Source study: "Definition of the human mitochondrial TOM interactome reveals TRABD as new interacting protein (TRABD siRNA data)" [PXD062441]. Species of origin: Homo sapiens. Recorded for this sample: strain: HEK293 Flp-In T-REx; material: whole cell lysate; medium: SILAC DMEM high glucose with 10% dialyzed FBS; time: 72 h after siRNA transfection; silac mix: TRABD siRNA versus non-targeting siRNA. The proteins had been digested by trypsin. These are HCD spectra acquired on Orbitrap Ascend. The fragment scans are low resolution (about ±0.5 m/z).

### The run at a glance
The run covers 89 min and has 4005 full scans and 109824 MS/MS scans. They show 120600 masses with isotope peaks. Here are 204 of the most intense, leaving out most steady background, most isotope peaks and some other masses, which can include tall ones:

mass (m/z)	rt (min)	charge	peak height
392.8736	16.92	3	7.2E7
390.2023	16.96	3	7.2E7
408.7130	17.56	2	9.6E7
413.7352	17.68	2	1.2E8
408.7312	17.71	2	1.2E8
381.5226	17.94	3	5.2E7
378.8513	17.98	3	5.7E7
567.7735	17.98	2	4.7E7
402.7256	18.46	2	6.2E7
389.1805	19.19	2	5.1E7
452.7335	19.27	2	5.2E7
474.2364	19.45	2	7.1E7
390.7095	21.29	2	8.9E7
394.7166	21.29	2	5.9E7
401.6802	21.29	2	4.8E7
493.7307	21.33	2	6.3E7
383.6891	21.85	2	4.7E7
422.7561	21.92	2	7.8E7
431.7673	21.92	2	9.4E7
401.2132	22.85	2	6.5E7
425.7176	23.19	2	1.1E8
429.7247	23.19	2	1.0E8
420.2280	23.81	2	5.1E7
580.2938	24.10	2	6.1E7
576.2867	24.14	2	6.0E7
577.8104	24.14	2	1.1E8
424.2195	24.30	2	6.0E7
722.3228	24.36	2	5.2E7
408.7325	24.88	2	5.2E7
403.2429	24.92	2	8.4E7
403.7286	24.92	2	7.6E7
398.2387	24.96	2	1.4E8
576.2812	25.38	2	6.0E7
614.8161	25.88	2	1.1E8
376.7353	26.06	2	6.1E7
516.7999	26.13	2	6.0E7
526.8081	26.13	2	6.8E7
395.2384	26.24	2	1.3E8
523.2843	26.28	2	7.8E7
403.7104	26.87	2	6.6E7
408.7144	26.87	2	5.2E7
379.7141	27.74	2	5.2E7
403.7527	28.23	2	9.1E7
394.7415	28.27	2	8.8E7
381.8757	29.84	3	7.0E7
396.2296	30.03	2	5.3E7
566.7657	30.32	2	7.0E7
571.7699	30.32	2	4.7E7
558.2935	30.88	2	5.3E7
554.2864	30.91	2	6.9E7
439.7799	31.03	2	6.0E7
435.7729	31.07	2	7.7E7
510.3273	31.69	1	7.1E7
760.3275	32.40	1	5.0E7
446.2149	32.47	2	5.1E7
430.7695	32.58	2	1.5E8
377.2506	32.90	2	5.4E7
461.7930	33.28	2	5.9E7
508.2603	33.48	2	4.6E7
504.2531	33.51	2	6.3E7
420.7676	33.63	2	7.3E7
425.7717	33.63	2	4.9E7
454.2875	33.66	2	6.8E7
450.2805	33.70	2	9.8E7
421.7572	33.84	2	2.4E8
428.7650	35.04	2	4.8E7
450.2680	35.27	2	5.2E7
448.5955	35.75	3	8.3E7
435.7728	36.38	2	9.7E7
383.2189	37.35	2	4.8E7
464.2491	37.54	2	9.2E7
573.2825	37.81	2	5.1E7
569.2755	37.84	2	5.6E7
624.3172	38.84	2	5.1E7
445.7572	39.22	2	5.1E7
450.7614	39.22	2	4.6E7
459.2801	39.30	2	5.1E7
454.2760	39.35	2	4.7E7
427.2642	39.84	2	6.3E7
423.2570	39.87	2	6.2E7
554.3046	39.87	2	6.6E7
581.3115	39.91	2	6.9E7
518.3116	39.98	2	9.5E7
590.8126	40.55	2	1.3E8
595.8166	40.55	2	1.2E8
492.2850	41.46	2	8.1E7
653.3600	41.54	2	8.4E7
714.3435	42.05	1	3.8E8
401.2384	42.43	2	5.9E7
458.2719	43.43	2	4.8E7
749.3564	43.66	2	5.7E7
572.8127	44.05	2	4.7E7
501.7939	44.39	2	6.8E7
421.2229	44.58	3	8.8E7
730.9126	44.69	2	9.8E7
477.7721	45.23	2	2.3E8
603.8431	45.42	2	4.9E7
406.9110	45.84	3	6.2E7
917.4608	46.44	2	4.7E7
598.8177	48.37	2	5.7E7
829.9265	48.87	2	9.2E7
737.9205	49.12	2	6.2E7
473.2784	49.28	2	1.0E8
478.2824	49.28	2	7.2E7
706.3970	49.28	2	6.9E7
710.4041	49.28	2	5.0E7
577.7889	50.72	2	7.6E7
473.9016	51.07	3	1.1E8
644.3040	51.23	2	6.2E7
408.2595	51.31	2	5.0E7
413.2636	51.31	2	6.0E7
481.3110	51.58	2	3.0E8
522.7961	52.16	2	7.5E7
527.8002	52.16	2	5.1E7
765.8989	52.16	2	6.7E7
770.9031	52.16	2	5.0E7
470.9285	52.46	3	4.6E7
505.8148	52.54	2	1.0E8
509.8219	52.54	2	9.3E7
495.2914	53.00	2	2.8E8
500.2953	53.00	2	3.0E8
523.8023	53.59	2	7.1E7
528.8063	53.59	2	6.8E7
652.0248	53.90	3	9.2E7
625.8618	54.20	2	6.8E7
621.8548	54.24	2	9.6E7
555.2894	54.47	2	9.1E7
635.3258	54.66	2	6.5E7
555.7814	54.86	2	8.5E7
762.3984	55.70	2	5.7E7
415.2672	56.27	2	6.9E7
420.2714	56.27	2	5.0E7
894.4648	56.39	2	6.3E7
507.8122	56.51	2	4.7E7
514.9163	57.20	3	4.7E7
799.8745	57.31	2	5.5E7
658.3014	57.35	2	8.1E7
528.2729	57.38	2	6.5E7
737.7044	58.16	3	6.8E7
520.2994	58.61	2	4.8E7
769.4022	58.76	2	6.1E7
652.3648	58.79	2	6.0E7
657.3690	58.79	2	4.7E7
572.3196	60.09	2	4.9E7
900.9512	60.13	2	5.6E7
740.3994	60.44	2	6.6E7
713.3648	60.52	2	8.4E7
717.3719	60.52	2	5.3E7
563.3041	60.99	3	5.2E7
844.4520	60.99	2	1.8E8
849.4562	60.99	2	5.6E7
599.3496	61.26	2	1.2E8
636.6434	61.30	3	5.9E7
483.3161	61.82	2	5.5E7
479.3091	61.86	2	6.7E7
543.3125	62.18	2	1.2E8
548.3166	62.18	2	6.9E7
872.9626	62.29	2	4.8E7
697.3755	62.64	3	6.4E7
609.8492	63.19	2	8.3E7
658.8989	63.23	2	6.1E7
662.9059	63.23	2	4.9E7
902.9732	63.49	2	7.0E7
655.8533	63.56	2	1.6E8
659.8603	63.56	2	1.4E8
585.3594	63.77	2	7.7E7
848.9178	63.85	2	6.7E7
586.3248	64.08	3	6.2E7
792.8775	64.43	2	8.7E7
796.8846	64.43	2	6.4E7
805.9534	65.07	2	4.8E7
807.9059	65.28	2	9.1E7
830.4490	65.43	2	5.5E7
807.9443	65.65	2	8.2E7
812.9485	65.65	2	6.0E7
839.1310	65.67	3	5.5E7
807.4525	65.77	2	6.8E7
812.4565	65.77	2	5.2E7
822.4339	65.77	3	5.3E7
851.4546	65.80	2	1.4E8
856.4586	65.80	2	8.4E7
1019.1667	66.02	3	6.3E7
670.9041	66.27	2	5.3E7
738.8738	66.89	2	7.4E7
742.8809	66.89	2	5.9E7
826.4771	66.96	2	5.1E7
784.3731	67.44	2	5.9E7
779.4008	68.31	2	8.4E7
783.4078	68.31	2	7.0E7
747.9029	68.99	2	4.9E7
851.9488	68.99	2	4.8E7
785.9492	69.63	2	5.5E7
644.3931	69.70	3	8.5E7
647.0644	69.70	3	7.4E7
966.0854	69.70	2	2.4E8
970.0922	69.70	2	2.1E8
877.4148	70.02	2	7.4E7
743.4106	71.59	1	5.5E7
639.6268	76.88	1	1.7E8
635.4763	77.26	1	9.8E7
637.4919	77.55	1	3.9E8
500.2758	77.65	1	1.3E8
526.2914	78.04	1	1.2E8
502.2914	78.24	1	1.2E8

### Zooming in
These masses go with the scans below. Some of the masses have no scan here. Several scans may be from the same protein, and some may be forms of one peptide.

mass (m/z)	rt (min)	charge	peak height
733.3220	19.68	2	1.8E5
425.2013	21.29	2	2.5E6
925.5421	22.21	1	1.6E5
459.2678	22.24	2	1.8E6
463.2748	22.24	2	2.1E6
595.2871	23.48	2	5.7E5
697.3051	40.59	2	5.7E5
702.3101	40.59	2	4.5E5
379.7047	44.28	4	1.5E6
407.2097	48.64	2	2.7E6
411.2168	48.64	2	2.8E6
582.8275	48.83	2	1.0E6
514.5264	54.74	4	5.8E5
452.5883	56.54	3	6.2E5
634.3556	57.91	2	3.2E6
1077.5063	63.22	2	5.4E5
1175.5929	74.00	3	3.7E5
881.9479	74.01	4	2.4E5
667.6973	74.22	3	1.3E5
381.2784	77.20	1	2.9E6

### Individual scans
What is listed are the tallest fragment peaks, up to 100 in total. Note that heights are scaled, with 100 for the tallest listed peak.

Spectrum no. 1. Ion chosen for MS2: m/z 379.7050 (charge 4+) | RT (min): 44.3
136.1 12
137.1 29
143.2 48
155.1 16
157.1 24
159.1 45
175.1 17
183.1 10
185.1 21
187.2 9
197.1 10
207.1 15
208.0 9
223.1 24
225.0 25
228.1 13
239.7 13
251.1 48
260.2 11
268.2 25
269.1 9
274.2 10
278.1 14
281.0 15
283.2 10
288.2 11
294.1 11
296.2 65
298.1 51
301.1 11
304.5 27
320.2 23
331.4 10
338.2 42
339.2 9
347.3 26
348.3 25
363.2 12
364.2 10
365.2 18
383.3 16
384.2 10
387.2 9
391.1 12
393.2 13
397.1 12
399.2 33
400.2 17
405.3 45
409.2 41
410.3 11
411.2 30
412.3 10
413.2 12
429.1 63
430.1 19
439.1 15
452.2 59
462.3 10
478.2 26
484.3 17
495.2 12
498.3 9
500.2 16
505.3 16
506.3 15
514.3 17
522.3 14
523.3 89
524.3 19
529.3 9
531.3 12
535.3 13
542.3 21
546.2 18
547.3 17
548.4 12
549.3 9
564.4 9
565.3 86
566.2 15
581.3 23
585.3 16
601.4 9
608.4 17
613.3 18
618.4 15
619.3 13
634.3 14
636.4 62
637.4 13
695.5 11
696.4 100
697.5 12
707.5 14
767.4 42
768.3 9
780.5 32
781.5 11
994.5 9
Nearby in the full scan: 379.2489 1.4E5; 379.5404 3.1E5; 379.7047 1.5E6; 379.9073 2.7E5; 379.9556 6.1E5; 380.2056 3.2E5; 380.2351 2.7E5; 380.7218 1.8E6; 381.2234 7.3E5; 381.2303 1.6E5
Fragment assignments: y1 +K(+8.01) (155.1), y2 +L (268.2), y3 +H (405.3), y4 +C(+57.02) (565.3), y5 +M (696.4), y6 +A (767.4), y8 +NL (994.5), b2 +LA (185.1), b4 +SH (409.2), b5 +L (522.3), b6 +N (636.4), y3-H2O (387.2), b6-H2O (618.4), a2 (157.1), b4 isotope (410.3), y4 isotope (566.2), b6 isotope (637.4), y5 isotope (697.5), y6 isotope (768.3)
Assignment: LASHLNLAMC(+57.02)HLK(+8.01)
Confidence: 99%
Source protein: Peptidyl-prolyl cis-trans isomerase FKBP4 (FKBP4, Q02790)

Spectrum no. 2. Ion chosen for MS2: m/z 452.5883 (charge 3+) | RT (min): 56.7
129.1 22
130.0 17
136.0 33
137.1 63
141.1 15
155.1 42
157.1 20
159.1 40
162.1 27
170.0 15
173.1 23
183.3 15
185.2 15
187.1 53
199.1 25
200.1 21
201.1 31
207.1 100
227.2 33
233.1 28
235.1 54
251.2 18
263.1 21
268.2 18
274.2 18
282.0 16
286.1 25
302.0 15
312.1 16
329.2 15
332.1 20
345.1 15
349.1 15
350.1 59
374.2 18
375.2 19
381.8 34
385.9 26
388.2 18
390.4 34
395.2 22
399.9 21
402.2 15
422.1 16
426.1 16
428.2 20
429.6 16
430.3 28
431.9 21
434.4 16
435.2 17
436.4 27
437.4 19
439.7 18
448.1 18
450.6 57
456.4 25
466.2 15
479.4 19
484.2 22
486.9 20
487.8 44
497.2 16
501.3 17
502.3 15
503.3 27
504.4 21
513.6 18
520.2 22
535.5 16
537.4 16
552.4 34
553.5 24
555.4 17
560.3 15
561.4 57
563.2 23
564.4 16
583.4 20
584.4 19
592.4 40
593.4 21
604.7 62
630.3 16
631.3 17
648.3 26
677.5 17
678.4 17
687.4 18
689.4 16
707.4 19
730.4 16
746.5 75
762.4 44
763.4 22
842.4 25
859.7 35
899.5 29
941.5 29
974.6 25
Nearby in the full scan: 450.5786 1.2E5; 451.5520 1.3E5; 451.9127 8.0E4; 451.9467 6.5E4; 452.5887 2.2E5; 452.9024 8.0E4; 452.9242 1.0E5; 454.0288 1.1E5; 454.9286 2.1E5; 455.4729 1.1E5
Fragment assignments: y1 +K(+8.01) (155.1), y2 +I (268.2), y6 (689.4), y6++ (345.1), y7 +G (746.5), y8 +L (859.7), y8++ (430.3), y9 +D (974.6), y9++ (487.8), y10++ +F (561.4), y11++ +S (604.7), b2 +FS (235.1), b4 +FD (497.2), b7++ +LGK(+8.01) (402.2), y1-H2O (137.1), y2-NH3 (251.2), b11-H2O++ (592.4), a2 (207.1)
Assignment: FSFDLGK(+8.01)GEVIK(+8.01)
Confidence: 99%
Source protein: Peptidyl-prolyl cis-trans isomerase FKBP4 (FKBP4, Q02790)

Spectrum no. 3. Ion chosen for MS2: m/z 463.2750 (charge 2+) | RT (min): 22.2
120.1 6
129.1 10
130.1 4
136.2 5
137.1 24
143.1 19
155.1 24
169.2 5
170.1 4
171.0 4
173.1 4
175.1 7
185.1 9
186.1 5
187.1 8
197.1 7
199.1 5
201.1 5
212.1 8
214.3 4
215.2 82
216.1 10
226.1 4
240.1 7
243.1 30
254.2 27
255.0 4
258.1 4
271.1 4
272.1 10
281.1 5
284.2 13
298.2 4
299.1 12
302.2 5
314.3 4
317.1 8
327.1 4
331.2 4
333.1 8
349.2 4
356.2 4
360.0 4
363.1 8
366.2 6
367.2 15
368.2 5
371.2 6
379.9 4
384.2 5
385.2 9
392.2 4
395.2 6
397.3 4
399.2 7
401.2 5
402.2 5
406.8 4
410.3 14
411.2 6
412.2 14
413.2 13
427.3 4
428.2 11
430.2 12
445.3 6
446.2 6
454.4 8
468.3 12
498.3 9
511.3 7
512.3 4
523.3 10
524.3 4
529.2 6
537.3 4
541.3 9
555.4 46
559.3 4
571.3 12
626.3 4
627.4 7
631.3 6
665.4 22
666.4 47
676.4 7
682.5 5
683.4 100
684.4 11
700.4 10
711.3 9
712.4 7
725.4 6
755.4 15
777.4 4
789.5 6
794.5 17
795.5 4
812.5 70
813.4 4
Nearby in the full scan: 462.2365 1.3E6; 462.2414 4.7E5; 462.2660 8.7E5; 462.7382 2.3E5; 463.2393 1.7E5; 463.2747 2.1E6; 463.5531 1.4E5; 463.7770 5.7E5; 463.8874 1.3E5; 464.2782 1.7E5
Fragment assignments: y1 +K(+8.01) (155.1), y2 +V (254.2), y3 +I (367.2), y4 +T (468.3), y5 +S (555.4), y6 +Q (683.4), y7 +E (812.5), b2 +LE (243.1), b3 +Q (371.2), b5 +ST (559.3), y1-H2O (137.1), y5-H2O (537.3), y6-H2O (665.4), y6-NH3 (666.4), b5-H2O (541.3), a2 (215.2), p-H2O++ (454.4), y3 isotope (368.2), y6 isotope (684.4), y7 isotope (813.4)
Assignment: LEQSTIVK(+8.01)
Confidence: 99%
Source protein: Peptidyl-prolyl cis-trans isomerase FKBP4 (FKBP4, Q02790)

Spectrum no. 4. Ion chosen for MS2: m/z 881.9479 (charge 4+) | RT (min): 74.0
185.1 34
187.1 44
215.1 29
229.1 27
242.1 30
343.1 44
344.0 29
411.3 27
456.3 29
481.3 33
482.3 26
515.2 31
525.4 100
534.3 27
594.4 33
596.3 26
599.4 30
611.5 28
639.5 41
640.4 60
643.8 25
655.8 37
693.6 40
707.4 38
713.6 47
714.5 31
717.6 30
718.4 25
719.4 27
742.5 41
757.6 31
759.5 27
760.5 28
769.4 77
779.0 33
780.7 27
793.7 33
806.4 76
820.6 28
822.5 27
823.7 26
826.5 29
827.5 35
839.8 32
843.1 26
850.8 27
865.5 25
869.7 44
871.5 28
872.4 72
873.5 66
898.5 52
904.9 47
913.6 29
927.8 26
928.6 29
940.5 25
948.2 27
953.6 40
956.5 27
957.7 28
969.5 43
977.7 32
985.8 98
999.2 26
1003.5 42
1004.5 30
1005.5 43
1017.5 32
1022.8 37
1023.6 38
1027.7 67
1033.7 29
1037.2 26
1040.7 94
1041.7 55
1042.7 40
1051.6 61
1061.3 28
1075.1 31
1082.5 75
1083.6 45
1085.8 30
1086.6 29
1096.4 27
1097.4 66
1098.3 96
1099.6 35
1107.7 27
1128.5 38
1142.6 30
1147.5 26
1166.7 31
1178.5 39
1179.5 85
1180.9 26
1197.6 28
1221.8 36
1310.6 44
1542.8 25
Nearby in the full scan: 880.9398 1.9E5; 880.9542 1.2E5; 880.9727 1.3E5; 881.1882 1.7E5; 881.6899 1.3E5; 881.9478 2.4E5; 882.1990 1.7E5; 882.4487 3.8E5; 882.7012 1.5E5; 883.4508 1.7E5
Fragment assignments: y1 +R(+10.01) (185.1), y3 +II (411.3), y5 +GG (525.4), y6 +D (640.4), y7 +E (769.4), y8 +E (898.5), y9 +E (1027.7), y10 +T (1128.5), y14 (1542.8), y15++ +K(+8.01) (839.8), y16++ +F (913.6), y18++ +FE (1051.6), y24+++ (940.5), b6 (594.4), b7 +L (707.4), b8 +V (806.4), b9 +F (953.6), b10 +E (1082.5), b12 +VE (1310.6), b15++ +LFE (850.8), b20++ (1142.6), b10 isotope (1083.6)
Assignment: IPPNATLVFEVELFEFK(+8.01)GEDLTEEEDGGIIR(+10.01)
Confidence: 98%
Source protein: Peptidyl-prolyl cis-trans isomerase FKBP4 (FKBP4, Q02790)

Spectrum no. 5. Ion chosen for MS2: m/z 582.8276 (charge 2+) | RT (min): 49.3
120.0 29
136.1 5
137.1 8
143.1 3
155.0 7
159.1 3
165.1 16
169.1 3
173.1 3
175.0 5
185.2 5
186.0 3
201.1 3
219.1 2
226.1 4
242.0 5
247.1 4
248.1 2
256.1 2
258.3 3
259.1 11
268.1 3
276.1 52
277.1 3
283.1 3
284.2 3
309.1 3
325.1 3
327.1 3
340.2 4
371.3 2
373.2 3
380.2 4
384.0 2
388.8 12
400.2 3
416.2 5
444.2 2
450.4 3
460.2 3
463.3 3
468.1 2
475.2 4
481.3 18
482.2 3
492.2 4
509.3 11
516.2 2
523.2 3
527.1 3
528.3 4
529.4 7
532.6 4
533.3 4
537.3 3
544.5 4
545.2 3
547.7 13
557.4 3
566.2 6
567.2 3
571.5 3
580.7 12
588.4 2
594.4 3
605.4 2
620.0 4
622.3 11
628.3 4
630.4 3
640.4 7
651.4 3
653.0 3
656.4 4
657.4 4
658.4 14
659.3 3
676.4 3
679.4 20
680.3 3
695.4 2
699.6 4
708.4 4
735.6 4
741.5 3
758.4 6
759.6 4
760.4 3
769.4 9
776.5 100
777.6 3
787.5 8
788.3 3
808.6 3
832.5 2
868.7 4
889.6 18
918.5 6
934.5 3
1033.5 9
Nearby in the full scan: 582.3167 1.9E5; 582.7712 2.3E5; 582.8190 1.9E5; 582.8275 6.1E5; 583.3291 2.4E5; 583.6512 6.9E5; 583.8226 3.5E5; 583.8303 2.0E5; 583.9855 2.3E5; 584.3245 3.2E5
Fragment assignments: y1 +K(+8.01) (155.0), y6 (679.4), y7 +P (776.5), y7++ (388.8), y8 +I (889.6), y9++ +Q (509.3), b2 +FQ (276.1), y1-H2O (137.1), y7-H2O (758.4), b2-NH3 (259.1), y7 isotope (777.6)
Assignment: FQIPPNAELK(+8.01)
Confidence: 99%
Source protein: Peptidyl-prolyl cis-trans isomerase FKBP4 (FKBP4, Q02790)

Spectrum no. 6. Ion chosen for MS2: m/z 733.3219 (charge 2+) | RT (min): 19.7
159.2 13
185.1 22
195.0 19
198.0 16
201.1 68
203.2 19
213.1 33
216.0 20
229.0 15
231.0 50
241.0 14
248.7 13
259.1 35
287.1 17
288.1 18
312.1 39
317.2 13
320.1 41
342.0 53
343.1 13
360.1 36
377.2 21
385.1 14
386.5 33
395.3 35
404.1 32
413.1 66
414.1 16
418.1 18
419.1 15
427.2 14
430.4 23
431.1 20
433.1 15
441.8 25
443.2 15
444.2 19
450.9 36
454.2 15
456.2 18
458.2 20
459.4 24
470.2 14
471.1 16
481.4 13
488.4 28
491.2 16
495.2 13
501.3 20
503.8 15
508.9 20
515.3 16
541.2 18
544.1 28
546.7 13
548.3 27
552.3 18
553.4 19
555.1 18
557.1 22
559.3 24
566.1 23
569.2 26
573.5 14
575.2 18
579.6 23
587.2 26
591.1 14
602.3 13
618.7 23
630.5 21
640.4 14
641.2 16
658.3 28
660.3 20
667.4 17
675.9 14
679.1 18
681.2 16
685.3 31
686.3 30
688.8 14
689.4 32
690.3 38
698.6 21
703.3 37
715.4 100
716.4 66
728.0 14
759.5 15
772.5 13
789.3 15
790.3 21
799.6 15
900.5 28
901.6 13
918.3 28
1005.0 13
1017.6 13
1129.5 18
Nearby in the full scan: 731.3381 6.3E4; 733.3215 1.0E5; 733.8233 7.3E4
Fragment assignments: y3 +TEA (320.1), y5 +VE (548.3), b2 +(+57.02)-SN (259.1), b3 +T (360.1), b4 +A (431.1), b6 +GS (575.2), b7 +Q (703.3), b8 +S (790.3), b9 +Q (918.3), b10 +V (1017.6), y2-H2O (201.1), y6-H2O (658.3), b4-H2O (413.1), b5-H2O (470.2), b7-H2O (685.3), b11-NH3 (1129.5), a2 (231.0)
Assignment: (+57.02)-SNTAGSQSQVETEA
Confidence: 75%
Source protein: Peptidyl-prolyl cis-trans isomerase FKBP4 (FKBP4, Q02790), if the peptide is right

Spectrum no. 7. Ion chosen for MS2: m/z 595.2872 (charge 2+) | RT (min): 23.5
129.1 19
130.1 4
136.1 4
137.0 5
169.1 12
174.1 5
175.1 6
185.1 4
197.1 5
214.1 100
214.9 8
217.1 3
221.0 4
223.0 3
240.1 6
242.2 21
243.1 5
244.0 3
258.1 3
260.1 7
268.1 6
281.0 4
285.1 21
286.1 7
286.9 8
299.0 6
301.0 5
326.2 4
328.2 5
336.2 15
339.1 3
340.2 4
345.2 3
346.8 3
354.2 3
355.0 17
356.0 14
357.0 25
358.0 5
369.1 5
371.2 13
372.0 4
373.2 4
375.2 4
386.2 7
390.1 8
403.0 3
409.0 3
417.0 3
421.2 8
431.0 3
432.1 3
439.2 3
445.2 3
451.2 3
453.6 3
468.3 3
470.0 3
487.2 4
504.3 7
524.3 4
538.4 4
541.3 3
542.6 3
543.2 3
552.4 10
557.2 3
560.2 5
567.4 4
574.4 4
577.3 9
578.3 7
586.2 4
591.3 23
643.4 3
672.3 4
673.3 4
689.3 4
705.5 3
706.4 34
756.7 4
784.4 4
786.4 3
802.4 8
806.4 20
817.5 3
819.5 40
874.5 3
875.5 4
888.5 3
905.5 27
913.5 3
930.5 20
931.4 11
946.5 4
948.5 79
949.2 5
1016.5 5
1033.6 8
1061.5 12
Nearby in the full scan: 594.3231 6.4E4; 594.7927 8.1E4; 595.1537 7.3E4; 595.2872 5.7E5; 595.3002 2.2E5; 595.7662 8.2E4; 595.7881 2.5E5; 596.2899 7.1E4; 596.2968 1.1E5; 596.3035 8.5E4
Fragment assignments: y4 (504.3), y5 +S (591.3), y6 +D (706.4), y7 +L (819.5), y8 +E (948.5), y9 +L (1061.5), b1 +(+57.02)-A (129.1), b2 +L (242.2), b3 +E (371.2), y3-NH3 (373.2), y4-NH3 (487.2), y6-NH3 (689.3), y7-NH3 (802.4), y8-H2O (930.5), a2 (214.1), b3 isotope (372.0)
Assignment: (+57.02)-ALELDSNNEK
Confidence: 70%
Source protein: Peptidyl-prolyl cis-trans isomerase FKBP4 (FKBP4, Q02790), if the peptide is right

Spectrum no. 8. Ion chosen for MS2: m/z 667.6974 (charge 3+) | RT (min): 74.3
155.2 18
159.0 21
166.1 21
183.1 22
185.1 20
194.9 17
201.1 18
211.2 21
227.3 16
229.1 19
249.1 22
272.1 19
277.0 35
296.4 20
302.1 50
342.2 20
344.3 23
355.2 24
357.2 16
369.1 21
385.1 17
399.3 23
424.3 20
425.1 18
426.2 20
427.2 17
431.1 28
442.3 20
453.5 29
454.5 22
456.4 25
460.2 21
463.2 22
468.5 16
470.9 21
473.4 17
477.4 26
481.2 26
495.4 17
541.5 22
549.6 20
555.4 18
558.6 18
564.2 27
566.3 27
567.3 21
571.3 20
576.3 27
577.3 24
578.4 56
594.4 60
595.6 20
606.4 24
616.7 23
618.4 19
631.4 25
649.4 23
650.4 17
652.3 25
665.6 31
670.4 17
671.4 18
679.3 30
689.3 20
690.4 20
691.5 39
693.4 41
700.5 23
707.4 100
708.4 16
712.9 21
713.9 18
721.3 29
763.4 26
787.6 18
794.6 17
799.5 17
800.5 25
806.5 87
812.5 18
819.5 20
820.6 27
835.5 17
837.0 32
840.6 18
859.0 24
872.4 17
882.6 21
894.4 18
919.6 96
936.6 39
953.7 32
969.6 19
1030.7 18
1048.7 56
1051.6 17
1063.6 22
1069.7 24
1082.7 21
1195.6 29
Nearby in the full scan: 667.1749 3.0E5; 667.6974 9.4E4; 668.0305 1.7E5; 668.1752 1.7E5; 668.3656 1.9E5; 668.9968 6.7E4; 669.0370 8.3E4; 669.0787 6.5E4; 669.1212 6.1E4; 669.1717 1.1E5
Compared with scan 4, this peptide measures about 1523.69 Da lighter. Shared peaks include that scan's b6, b7, b8, b9 and b10.
Fragment assignments: y1 +K(+8.01) (155.2), y2 +F (302.1), y3 +E (431.1), y4 +F (578.4), y5 +L (691.5), y6 +E (820.6), y7 +V (919.6), y8 +E (1048.7), y9 +F (1195.6), b2 +IP (211.2), b6 (594.4), b7 +L (707.4), b8 +V (806.5), b9 +F (953.7), b9++ (477.4), b10 +E (1082.7), b6-H2O (576.3), b6 isotope (595.6), b7 isotope (708.4)
Assignment: IPPNATLVFEVELFEFK(+8.01)
Confidence: 99%
Source protein: Peptidyl-prolyl cis-trans isomerase FKBP4 (FKBP4, Q02790)

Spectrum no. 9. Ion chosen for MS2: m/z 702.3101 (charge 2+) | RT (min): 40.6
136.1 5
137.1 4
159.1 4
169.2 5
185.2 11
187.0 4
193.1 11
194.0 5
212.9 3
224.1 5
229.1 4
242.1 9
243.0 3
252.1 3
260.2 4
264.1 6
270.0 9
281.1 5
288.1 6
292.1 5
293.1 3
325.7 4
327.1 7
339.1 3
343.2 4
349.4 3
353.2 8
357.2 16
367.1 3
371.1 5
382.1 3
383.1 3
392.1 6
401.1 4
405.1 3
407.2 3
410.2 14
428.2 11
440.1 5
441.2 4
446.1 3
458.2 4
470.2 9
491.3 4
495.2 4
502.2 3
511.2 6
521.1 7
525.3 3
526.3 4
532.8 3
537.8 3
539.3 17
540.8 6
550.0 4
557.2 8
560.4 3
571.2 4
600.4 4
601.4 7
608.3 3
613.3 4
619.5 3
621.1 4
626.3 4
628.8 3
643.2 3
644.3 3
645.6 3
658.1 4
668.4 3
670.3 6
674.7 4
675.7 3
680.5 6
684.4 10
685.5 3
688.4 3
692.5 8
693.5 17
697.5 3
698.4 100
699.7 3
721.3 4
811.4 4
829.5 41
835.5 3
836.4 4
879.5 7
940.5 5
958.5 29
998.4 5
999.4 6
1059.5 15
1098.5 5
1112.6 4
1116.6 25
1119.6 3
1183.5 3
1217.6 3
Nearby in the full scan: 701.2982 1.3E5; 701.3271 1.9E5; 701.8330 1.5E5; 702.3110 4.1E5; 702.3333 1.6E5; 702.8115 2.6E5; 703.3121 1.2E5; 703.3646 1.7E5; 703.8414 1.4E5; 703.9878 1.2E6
Fragment assignments: y1 +R(+10.01) (185.2), y3 +GD (357.2), y4 +I (470.2), y5 +M (601.4), y6 +P (698.4), y7 +M (829.5), y8 +E (958.5), y9 +T (1059.5), y10 +G (1116.6), y11 +T (1217.6), b3 +EGT (288.1), b5 +GT (446.1), y7-H2O (811.4), y8-H2O (940.5), y10-H2O (1098.5), b3-H2O (270.0), b5-H2O (428.2), b6-H2O (557.2), b7-H2O (688.4), a2 (159.1), a3 (260.2), p-H2O++ (693.5)
Assignment: EGTGTEMPMIGDR(+10.01)
Confidence: 99%
Source protein: Peptidyl-prolyl cis-trans isomerase FKBP4 (FKBP4, Q02790)

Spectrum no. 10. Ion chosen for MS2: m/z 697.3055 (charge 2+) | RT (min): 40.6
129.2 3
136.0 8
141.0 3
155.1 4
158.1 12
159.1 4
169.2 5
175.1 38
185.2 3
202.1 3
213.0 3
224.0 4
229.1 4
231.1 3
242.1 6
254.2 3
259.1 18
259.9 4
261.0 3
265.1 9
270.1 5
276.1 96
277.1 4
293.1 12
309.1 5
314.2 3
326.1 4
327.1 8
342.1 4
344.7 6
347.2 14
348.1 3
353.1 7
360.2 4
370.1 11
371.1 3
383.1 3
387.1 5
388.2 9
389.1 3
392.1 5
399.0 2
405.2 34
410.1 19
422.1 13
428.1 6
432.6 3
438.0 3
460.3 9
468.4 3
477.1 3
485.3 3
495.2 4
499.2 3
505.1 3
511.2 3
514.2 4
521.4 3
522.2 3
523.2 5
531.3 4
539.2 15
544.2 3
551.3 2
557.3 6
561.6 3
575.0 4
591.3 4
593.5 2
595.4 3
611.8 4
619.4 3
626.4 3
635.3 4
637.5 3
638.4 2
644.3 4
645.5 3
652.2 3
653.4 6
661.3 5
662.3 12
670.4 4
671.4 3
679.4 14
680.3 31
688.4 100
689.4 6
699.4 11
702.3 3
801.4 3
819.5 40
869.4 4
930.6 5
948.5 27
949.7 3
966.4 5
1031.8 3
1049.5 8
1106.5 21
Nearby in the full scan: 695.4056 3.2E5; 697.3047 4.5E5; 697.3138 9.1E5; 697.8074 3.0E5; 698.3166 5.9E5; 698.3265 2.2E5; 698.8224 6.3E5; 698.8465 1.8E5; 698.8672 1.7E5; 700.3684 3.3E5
Against scan 9, the neutral mass is about 10.01 Da lighter. Moved by the same mass: scan 9's y1 to 175.1, y3 to 347.2, y4 to 460.3, y5 to 591.3, y7 to 819.5.
Fragment assignments: y1 +R (175.1), y3 +GD (347.2), y4 +I (460.3), y5 +M (591.3), y7 +MP (819.5), y7++ (410.1), y8 +E (948.5), y9 +T (1049.5), y10 +G (1106.5), y1-NH3 (158.1), y6-H2O (670.4), y7-H2O (801.4), b2-H2O (169.2), b3-H2O (270.1), b4-H2O (327.1), b6-H2O (557.3)
Assignment: EGTGTEMPMIGDR
Confidence: 99%
Source protein: Peptidyl-prolyl cis-trans isomerase FKBP4 (FKBP4, Q02790)

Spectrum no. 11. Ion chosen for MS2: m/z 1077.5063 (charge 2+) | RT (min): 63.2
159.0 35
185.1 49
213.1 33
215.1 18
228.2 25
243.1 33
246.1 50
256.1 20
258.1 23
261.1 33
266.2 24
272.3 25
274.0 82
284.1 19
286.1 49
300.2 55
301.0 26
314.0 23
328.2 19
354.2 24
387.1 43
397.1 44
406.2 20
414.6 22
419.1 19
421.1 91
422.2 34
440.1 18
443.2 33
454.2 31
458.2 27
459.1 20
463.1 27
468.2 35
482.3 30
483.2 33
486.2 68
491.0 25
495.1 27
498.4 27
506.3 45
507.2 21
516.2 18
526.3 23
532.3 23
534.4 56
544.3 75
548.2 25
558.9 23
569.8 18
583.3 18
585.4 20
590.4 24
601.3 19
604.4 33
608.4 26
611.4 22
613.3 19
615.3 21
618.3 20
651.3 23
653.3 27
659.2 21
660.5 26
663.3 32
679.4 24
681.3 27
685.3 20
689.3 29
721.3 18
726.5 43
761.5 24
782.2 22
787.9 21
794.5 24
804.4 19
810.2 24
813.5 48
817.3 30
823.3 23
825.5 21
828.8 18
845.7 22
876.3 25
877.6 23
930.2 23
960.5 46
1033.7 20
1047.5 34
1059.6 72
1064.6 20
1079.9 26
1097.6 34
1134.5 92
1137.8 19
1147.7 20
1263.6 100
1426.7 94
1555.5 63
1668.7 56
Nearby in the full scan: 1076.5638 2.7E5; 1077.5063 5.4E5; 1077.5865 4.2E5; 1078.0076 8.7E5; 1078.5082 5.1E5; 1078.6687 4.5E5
Fragment assignments: y3 +AQK(+8.01) (354.2), y4 +E (483.2), y6 +NE (726.5), y7 +S (813.5), y8 +F (960.5), y9 +S (1047.5), y10 +S (1134.5), y11 +E (1263.6), y12 +Y (1426.7), y13 +E (1555.5), y14 +L (1668.7), b2 +IV (213.1), b3 +S (300.2), b4 +W (486.2), b4-H2O (468.2), a2 (185.1), a3 (272.3), a4 (458.2), Imm-W (159.0)
Assignment: IVSWLEYESSFSNEEAQK(+8.01)
Confidence: 99%
Source protein: Peptidyl-prolyl cis-trans isomerase FKBP4 (FKBP4, Q02790)

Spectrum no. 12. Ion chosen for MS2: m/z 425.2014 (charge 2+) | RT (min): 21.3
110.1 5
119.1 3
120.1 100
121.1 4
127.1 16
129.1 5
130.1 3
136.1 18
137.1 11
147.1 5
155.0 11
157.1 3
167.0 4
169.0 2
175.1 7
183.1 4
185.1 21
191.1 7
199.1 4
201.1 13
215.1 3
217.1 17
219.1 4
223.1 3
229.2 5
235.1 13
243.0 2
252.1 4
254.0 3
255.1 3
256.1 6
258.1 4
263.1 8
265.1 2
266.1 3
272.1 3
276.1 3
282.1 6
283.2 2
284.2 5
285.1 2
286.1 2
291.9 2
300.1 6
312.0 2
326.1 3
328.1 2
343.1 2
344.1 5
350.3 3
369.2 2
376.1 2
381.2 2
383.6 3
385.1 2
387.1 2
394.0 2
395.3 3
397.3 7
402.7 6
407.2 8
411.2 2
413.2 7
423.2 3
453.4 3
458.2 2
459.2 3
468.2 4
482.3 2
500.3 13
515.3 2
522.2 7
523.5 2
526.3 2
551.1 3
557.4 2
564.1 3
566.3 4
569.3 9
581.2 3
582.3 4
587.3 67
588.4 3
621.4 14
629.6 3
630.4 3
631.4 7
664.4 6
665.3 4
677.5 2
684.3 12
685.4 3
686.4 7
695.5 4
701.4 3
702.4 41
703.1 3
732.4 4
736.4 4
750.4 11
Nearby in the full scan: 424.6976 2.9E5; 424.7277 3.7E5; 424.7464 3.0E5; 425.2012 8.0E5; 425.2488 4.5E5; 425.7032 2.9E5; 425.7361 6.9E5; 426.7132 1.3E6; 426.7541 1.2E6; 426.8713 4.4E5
Fragment assignments: y1 +R(+10.01) (185.1), y2 +D (300.1), y3 +L (413.2), y4 +S (500.3), y5 +S (587.3), y6 +D (702.4), b2 +FD (263.1), y2-H2O (282.1), y5-H2O (569.3), y6-H2O (684.3), a2 (235.1), y5 isotope (588.4)
Assignment: FDSSLDR(+10.01)
Confidence: 99%
Source protein: Peptidyl-prolyl cis-trans isomerase FKBP4 (FKBP4, Q02790)

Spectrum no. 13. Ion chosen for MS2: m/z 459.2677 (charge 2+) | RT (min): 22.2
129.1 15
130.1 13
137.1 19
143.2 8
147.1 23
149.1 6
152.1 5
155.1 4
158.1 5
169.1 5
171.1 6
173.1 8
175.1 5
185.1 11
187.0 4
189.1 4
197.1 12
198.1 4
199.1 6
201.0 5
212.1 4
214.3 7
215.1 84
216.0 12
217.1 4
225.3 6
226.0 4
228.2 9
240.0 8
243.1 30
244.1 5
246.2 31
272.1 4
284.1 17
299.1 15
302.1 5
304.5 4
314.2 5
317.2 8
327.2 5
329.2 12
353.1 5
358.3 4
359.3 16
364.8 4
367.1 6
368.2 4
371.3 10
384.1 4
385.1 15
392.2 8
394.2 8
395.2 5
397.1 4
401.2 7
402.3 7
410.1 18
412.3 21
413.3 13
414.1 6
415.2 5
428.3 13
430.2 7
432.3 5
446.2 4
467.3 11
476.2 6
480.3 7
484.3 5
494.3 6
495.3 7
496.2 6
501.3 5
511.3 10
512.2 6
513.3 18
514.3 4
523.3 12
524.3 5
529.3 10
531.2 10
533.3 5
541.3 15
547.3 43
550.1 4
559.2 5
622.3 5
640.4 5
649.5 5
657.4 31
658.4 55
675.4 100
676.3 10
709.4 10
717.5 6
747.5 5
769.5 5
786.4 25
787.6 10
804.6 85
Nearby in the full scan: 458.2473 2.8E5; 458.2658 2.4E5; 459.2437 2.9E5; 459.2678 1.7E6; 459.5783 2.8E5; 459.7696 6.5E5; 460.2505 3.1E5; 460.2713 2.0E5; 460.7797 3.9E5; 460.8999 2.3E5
Compared with scan 3, the neutral mass is about 8.01 Da lighter. Shared peaks include that scan's b2, b3 and b5. Moved by the same mass: scan 3's y1 to 147.1, y2 to 246.2, y3 to 359.3, y5 to 547.3, y6 to 675.4.
Fragment assignments: y1 +K (147.1), y2 +V (246.2), y3 +I (359.3), y5 +ST (547.3), y6 +Q (675.4), y7 +E (804.6), b2 +LE (243.1), b3 +Q (371.3), b5 +ST (559.2), y1-H2O (129.1), y2-H2O (228.2), y5-H2O (529.3), y6-NH3 (658.4), y7-H2O (786.4), b5-H2O (541.3), a2 (215.1), a5 (531.2), y6 isotope (676.3), y7-H2O isotope (787.6)
Assignment: LEQSTIVK
Confidence: 98%
Source protein: Peptidyl-prolyl cis-trans isomerase FKBP4 (FKBP4, Q02790)

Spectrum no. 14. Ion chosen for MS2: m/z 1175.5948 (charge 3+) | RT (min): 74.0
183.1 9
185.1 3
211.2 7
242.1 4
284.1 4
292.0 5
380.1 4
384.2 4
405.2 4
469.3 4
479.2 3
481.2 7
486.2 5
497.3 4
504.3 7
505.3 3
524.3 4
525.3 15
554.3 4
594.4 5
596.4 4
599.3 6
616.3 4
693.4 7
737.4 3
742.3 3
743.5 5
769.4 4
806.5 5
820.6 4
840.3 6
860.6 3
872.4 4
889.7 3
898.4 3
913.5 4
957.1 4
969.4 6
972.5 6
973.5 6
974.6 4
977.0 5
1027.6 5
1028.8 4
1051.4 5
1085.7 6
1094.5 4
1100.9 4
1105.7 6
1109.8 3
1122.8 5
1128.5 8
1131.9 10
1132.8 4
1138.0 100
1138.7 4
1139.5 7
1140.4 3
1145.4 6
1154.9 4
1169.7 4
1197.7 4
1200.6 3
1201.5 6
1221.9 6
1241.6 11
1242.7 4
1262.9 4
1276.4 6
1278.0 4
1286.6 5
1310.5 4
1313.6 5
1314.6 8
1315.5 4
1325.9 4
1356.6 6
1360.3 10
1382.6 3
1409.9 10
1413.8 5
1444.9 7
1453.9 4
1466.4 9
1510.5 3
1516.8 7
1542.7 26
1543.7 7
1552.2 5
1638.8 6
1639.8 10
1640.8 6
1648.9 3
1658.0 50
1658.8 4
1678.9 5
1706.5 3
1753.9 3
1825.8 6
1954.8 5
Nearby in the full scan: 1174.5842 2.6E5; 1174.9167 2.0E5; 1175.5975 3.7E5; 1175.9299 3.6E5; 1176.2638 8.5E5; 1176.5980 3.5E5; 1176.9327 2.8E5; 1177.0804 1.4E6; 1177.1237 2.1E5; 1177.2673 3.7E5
Same neutral mass as scan 4, at another charge and at about the same time. The peaks in common include that scan's y5, y7, y8, y9, y10, y14, y16++ and y18++.
Fragment assignments: y1 +R(+10.01) (185.1), y5 (525.3), y7 +ED (769.4), y8 +E (898.4), y9 +E (1027.6), y10 +T (1128.5), y11 +L (1241.6), y12 +D (1356.6), y14 +GE (1542.7), y15 +K(+8.01) (1678.9), y16 +F (1825.8), y16++ (913.5), y18++ +FE (1051.4), y22++ (1286.6), y23++ +F (1360.3), y24++ +V (1409.9), y25++ +L (1466.4), y26++ +T (1516.8), y29++ +PNA (1658.0), y30++ +P (1706.5), y30+++ (1138.0), b2 +IP (211.2), b6 (594.4), b8 +LV (806.5), y30-H2O+++ (1131.9), b4-NH3 (405.2), a2 (183.1), y9 isotope (1028.8), y11 isotope (1242.7), y14 isotope (1543.7)
Assignment: IPPNATLVFEVELFEFK(+8.01)GEDLTEEEDGGIIR(+10.01)
Confidence: 99%
Source protein: Peptidyl-prolyl cis-trans isomerase FKBP4 (FKBP4, Q02790)

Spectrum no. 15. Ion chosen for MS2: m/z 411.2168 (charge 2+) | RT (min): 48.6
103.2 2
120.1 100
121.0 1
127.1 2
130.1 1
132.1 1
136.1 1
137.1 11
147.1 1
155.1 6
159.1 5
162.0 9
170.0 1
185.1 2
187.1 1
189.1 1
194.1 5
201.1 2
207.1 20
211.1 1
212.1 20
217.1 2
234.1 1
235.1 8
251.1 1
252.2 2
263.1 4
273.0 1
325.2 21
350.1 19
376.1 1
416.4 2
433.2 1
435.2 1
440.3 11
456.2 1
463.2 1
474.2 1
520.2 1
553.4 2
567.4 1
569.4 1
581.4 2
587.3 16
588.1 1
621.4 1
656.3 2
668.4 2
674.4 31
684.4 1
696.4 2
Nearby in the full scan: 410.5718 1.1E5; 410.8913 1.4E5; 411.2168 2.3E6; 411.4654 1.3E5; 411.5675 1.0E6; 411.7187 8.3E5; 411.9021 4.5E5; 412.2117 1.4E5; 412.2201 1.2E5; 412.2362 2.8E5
Against scan 2, this peptide measures about 534.32 Da lighter. Recurring here: that scan's b2 and y1. Moved by the same mass: that scan's y7 to 212.1 (y2 here), y8 to 325.2 (y3 here), y9 to 440.3 (y4 here).
Fragment assignments: y1 +K(+8.01) (155.1), y2 +G (212.1), y3 +L (325.2), y4 +D (440.3), y5 +F (587.3), y6 +S (674.4), b2 +FS (235.1), y1-H2O (137.1), y2-H2O (194.1), a2 (207.1)
Assignment: FSFDLGK(+8.01)
Confidence: 99%
Source protein: Peptidyl-prolyl cis-trans isomerase FKBP4 (FKBP4, Q02790)

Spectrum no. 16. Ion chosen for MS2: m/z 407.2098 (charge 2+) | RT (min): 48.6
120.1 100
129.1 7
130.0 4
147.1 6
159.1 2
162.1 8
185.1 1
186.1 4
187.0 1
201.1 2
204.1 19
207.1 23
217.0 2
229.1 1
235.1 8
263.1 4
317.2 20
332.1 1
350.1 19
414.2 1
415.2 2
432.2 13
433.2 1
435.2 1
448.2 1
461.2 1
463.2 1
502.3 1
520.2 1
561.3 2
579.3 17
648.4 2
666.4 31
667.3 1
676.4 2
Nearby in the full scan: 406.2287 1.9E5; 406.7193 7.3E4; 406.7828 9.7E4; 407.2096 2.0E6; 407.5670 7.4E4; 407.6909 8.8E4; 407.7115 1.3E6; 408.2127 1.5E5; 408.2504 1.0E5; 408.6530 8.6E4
Against scan 15, the neutral mass is about 8.01 Da lighter. Recurring here: that scan's b2. Moved by the same mass: scan 15's y1 to 147.1, y2 to 204.1, y3 to 317.2, y4 to 432.2, y5 to 579.3.
Fragment assignments: y1 +K (147.1), y2 +G (204.1), y3 +L (317.2), y4 +D (432.2), y5 +F (579.3), y6 +S (666.4), b2 +FS (235.1), y1-H2O (129.1), y2-H2O (186.1), y6-H2O (648.4), b2-H2O (217.0), a2 (207.1), y4 isotope (433.2)
Assignment: FSFDLGK
Confidence: 99%
Source protein: Peptidyl-prolyl cis-trans isomerase FKBP4 (FKBP4, Q02790)

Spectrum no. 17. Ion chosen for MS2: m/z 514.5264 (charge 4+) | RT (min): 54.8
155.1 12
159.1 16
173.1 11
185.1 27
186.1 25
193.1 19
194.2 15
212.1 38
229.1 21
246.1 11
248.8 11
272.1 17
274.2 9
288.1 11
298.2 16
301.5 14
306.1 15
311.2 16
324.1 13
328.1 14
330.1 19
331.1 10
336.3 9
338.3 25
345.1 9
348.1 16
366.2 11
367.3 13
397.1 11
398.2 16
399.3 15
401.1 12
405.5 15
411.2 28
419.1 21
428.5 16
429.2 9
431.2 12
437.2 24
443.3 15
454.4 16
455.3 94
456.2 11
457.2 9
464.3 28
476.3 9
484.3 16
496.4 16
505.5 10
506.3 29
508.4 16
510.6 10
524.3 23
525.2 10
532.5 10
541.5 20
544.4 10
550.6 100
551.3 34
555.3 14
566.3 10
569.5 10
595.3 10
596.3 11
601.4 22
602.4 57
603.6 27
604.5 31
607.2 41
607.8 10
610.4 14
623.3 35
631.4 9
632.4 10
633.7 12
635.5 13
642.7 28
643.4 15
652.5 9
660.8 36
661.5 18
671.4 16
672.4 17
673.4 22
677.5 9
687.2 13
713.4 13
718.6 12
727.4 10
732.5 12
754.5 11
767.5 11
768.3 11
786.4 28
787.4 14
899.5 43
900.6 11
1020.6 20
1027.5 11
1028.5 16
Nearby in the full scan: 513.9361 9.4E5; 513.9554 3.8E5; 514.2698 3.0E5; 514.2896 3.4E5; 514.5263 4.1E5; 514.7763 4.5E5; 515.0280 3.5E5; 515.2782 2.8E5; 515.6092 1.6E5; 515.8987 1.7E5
Fragment assignments: y1 +K(+8.01) (155.1), y2 +G (212.1), y3 +V (311.2), y4 +S (398.2), y5 +G (455.3), y6 +F (602.4), y7 +A (673.4), y10 +PSY (1020.6), y12++ +LK(+8.01) (635.5), b3 +GEH (324.1), b4 +S (411.2), b5 +I (524.3), b6 +V (623.3), b7 +Y (786.4), b8 +L (899.5), b11++ +K(+8.01)PS (610.4), b13++ +YA (727.4), b3-H2O (306.1), b5-H2O (506.3), b7-H2O (768.3), a2 (159.1), y5 isotope (456.2), b5 isotope (525.2), b7 isotope (787.4), b8 isotope (900.6)
Assignment: GEHSIVYLK(+8.01)PSYAFGSVGK(+8.01)
Confidence: 99%
Source protein: Peptidyl-prolyl cis-trans isomerase FKBP4 (FKBP4, Q02790)

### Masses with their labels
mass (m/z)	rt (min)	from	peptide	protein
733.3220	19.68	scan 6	(+57.02)-SNTAGSQSQVETEA (uncertain)	FKBP4, if the peptide is right
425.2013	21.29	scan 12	FDSSLDR(+10.01)	FKBP4
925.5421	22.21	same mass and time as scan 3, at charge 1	LEQSTIVK(+8.01)	FKBP4
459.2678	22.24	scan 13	LEQSTIVK	FKBP4
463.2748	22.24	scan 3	LEQSTIVK(+8.01)	FKBP4
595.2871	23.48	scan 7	(+57.02)-ALELDSNNEK (uncertain)	FKBP4, if the peptide is right
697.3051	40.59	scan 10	EGTGTEMPMIGDR	FKBP4
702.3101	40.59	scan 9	EGTGTEMPMIGDR(+10.01)	FKBP4
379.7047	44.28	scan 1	LASHLNLAMC(+57.02)HLK(+8.01)	FKBP4
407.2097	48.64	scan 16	FSFDLGK	FKBP4
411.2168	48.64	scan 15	FSFDLGK(+8.01)	FKBP4
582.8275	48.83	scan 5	FQIPPNAELK(+8.01)	FKBP4
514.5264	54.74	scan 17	GEHSIVYLK(+8.01)PSYAFGSVGK(+8.01)	FKBP4
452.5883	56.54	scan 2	FSFDLGK(+8.01)GEVIK(+8.01)	FKBP4
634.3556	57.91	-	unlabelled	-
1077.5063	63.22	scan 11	IVSWLEYESSFSNEEAQK(+8.01)	FKBP4
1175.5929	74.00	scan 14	IPPNATLVFEVELFEFK(+8.01)GEDLTEEEDGGIIR(+10.01)	FKBP4
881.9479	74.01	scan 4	IPPNATLVFEVELFEFK(+8.01)GEDLTEEEDGGIIR(+10.01)	FKBP4
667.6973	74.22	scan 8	IPPNATLVFEVELFEFK(+8.01)	FKBP4
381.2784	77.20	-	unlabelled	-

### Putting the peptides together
- Scans 1, 2, 3, 4, 5, 8, 9, 10, 11, 12, 13, 14, 15, 16 and 17: 11 peptides of Peptidyl-prolyl cis-trans isomerase FKBP4 (FKBP4, Q02790). These scans cover residues 40-52, 67-73, 77-88, 122-152, 214-232, 235-244, 267-274, 296-313 and 319-331 of its 459 residues. Scans 6 and 7 may belong here too.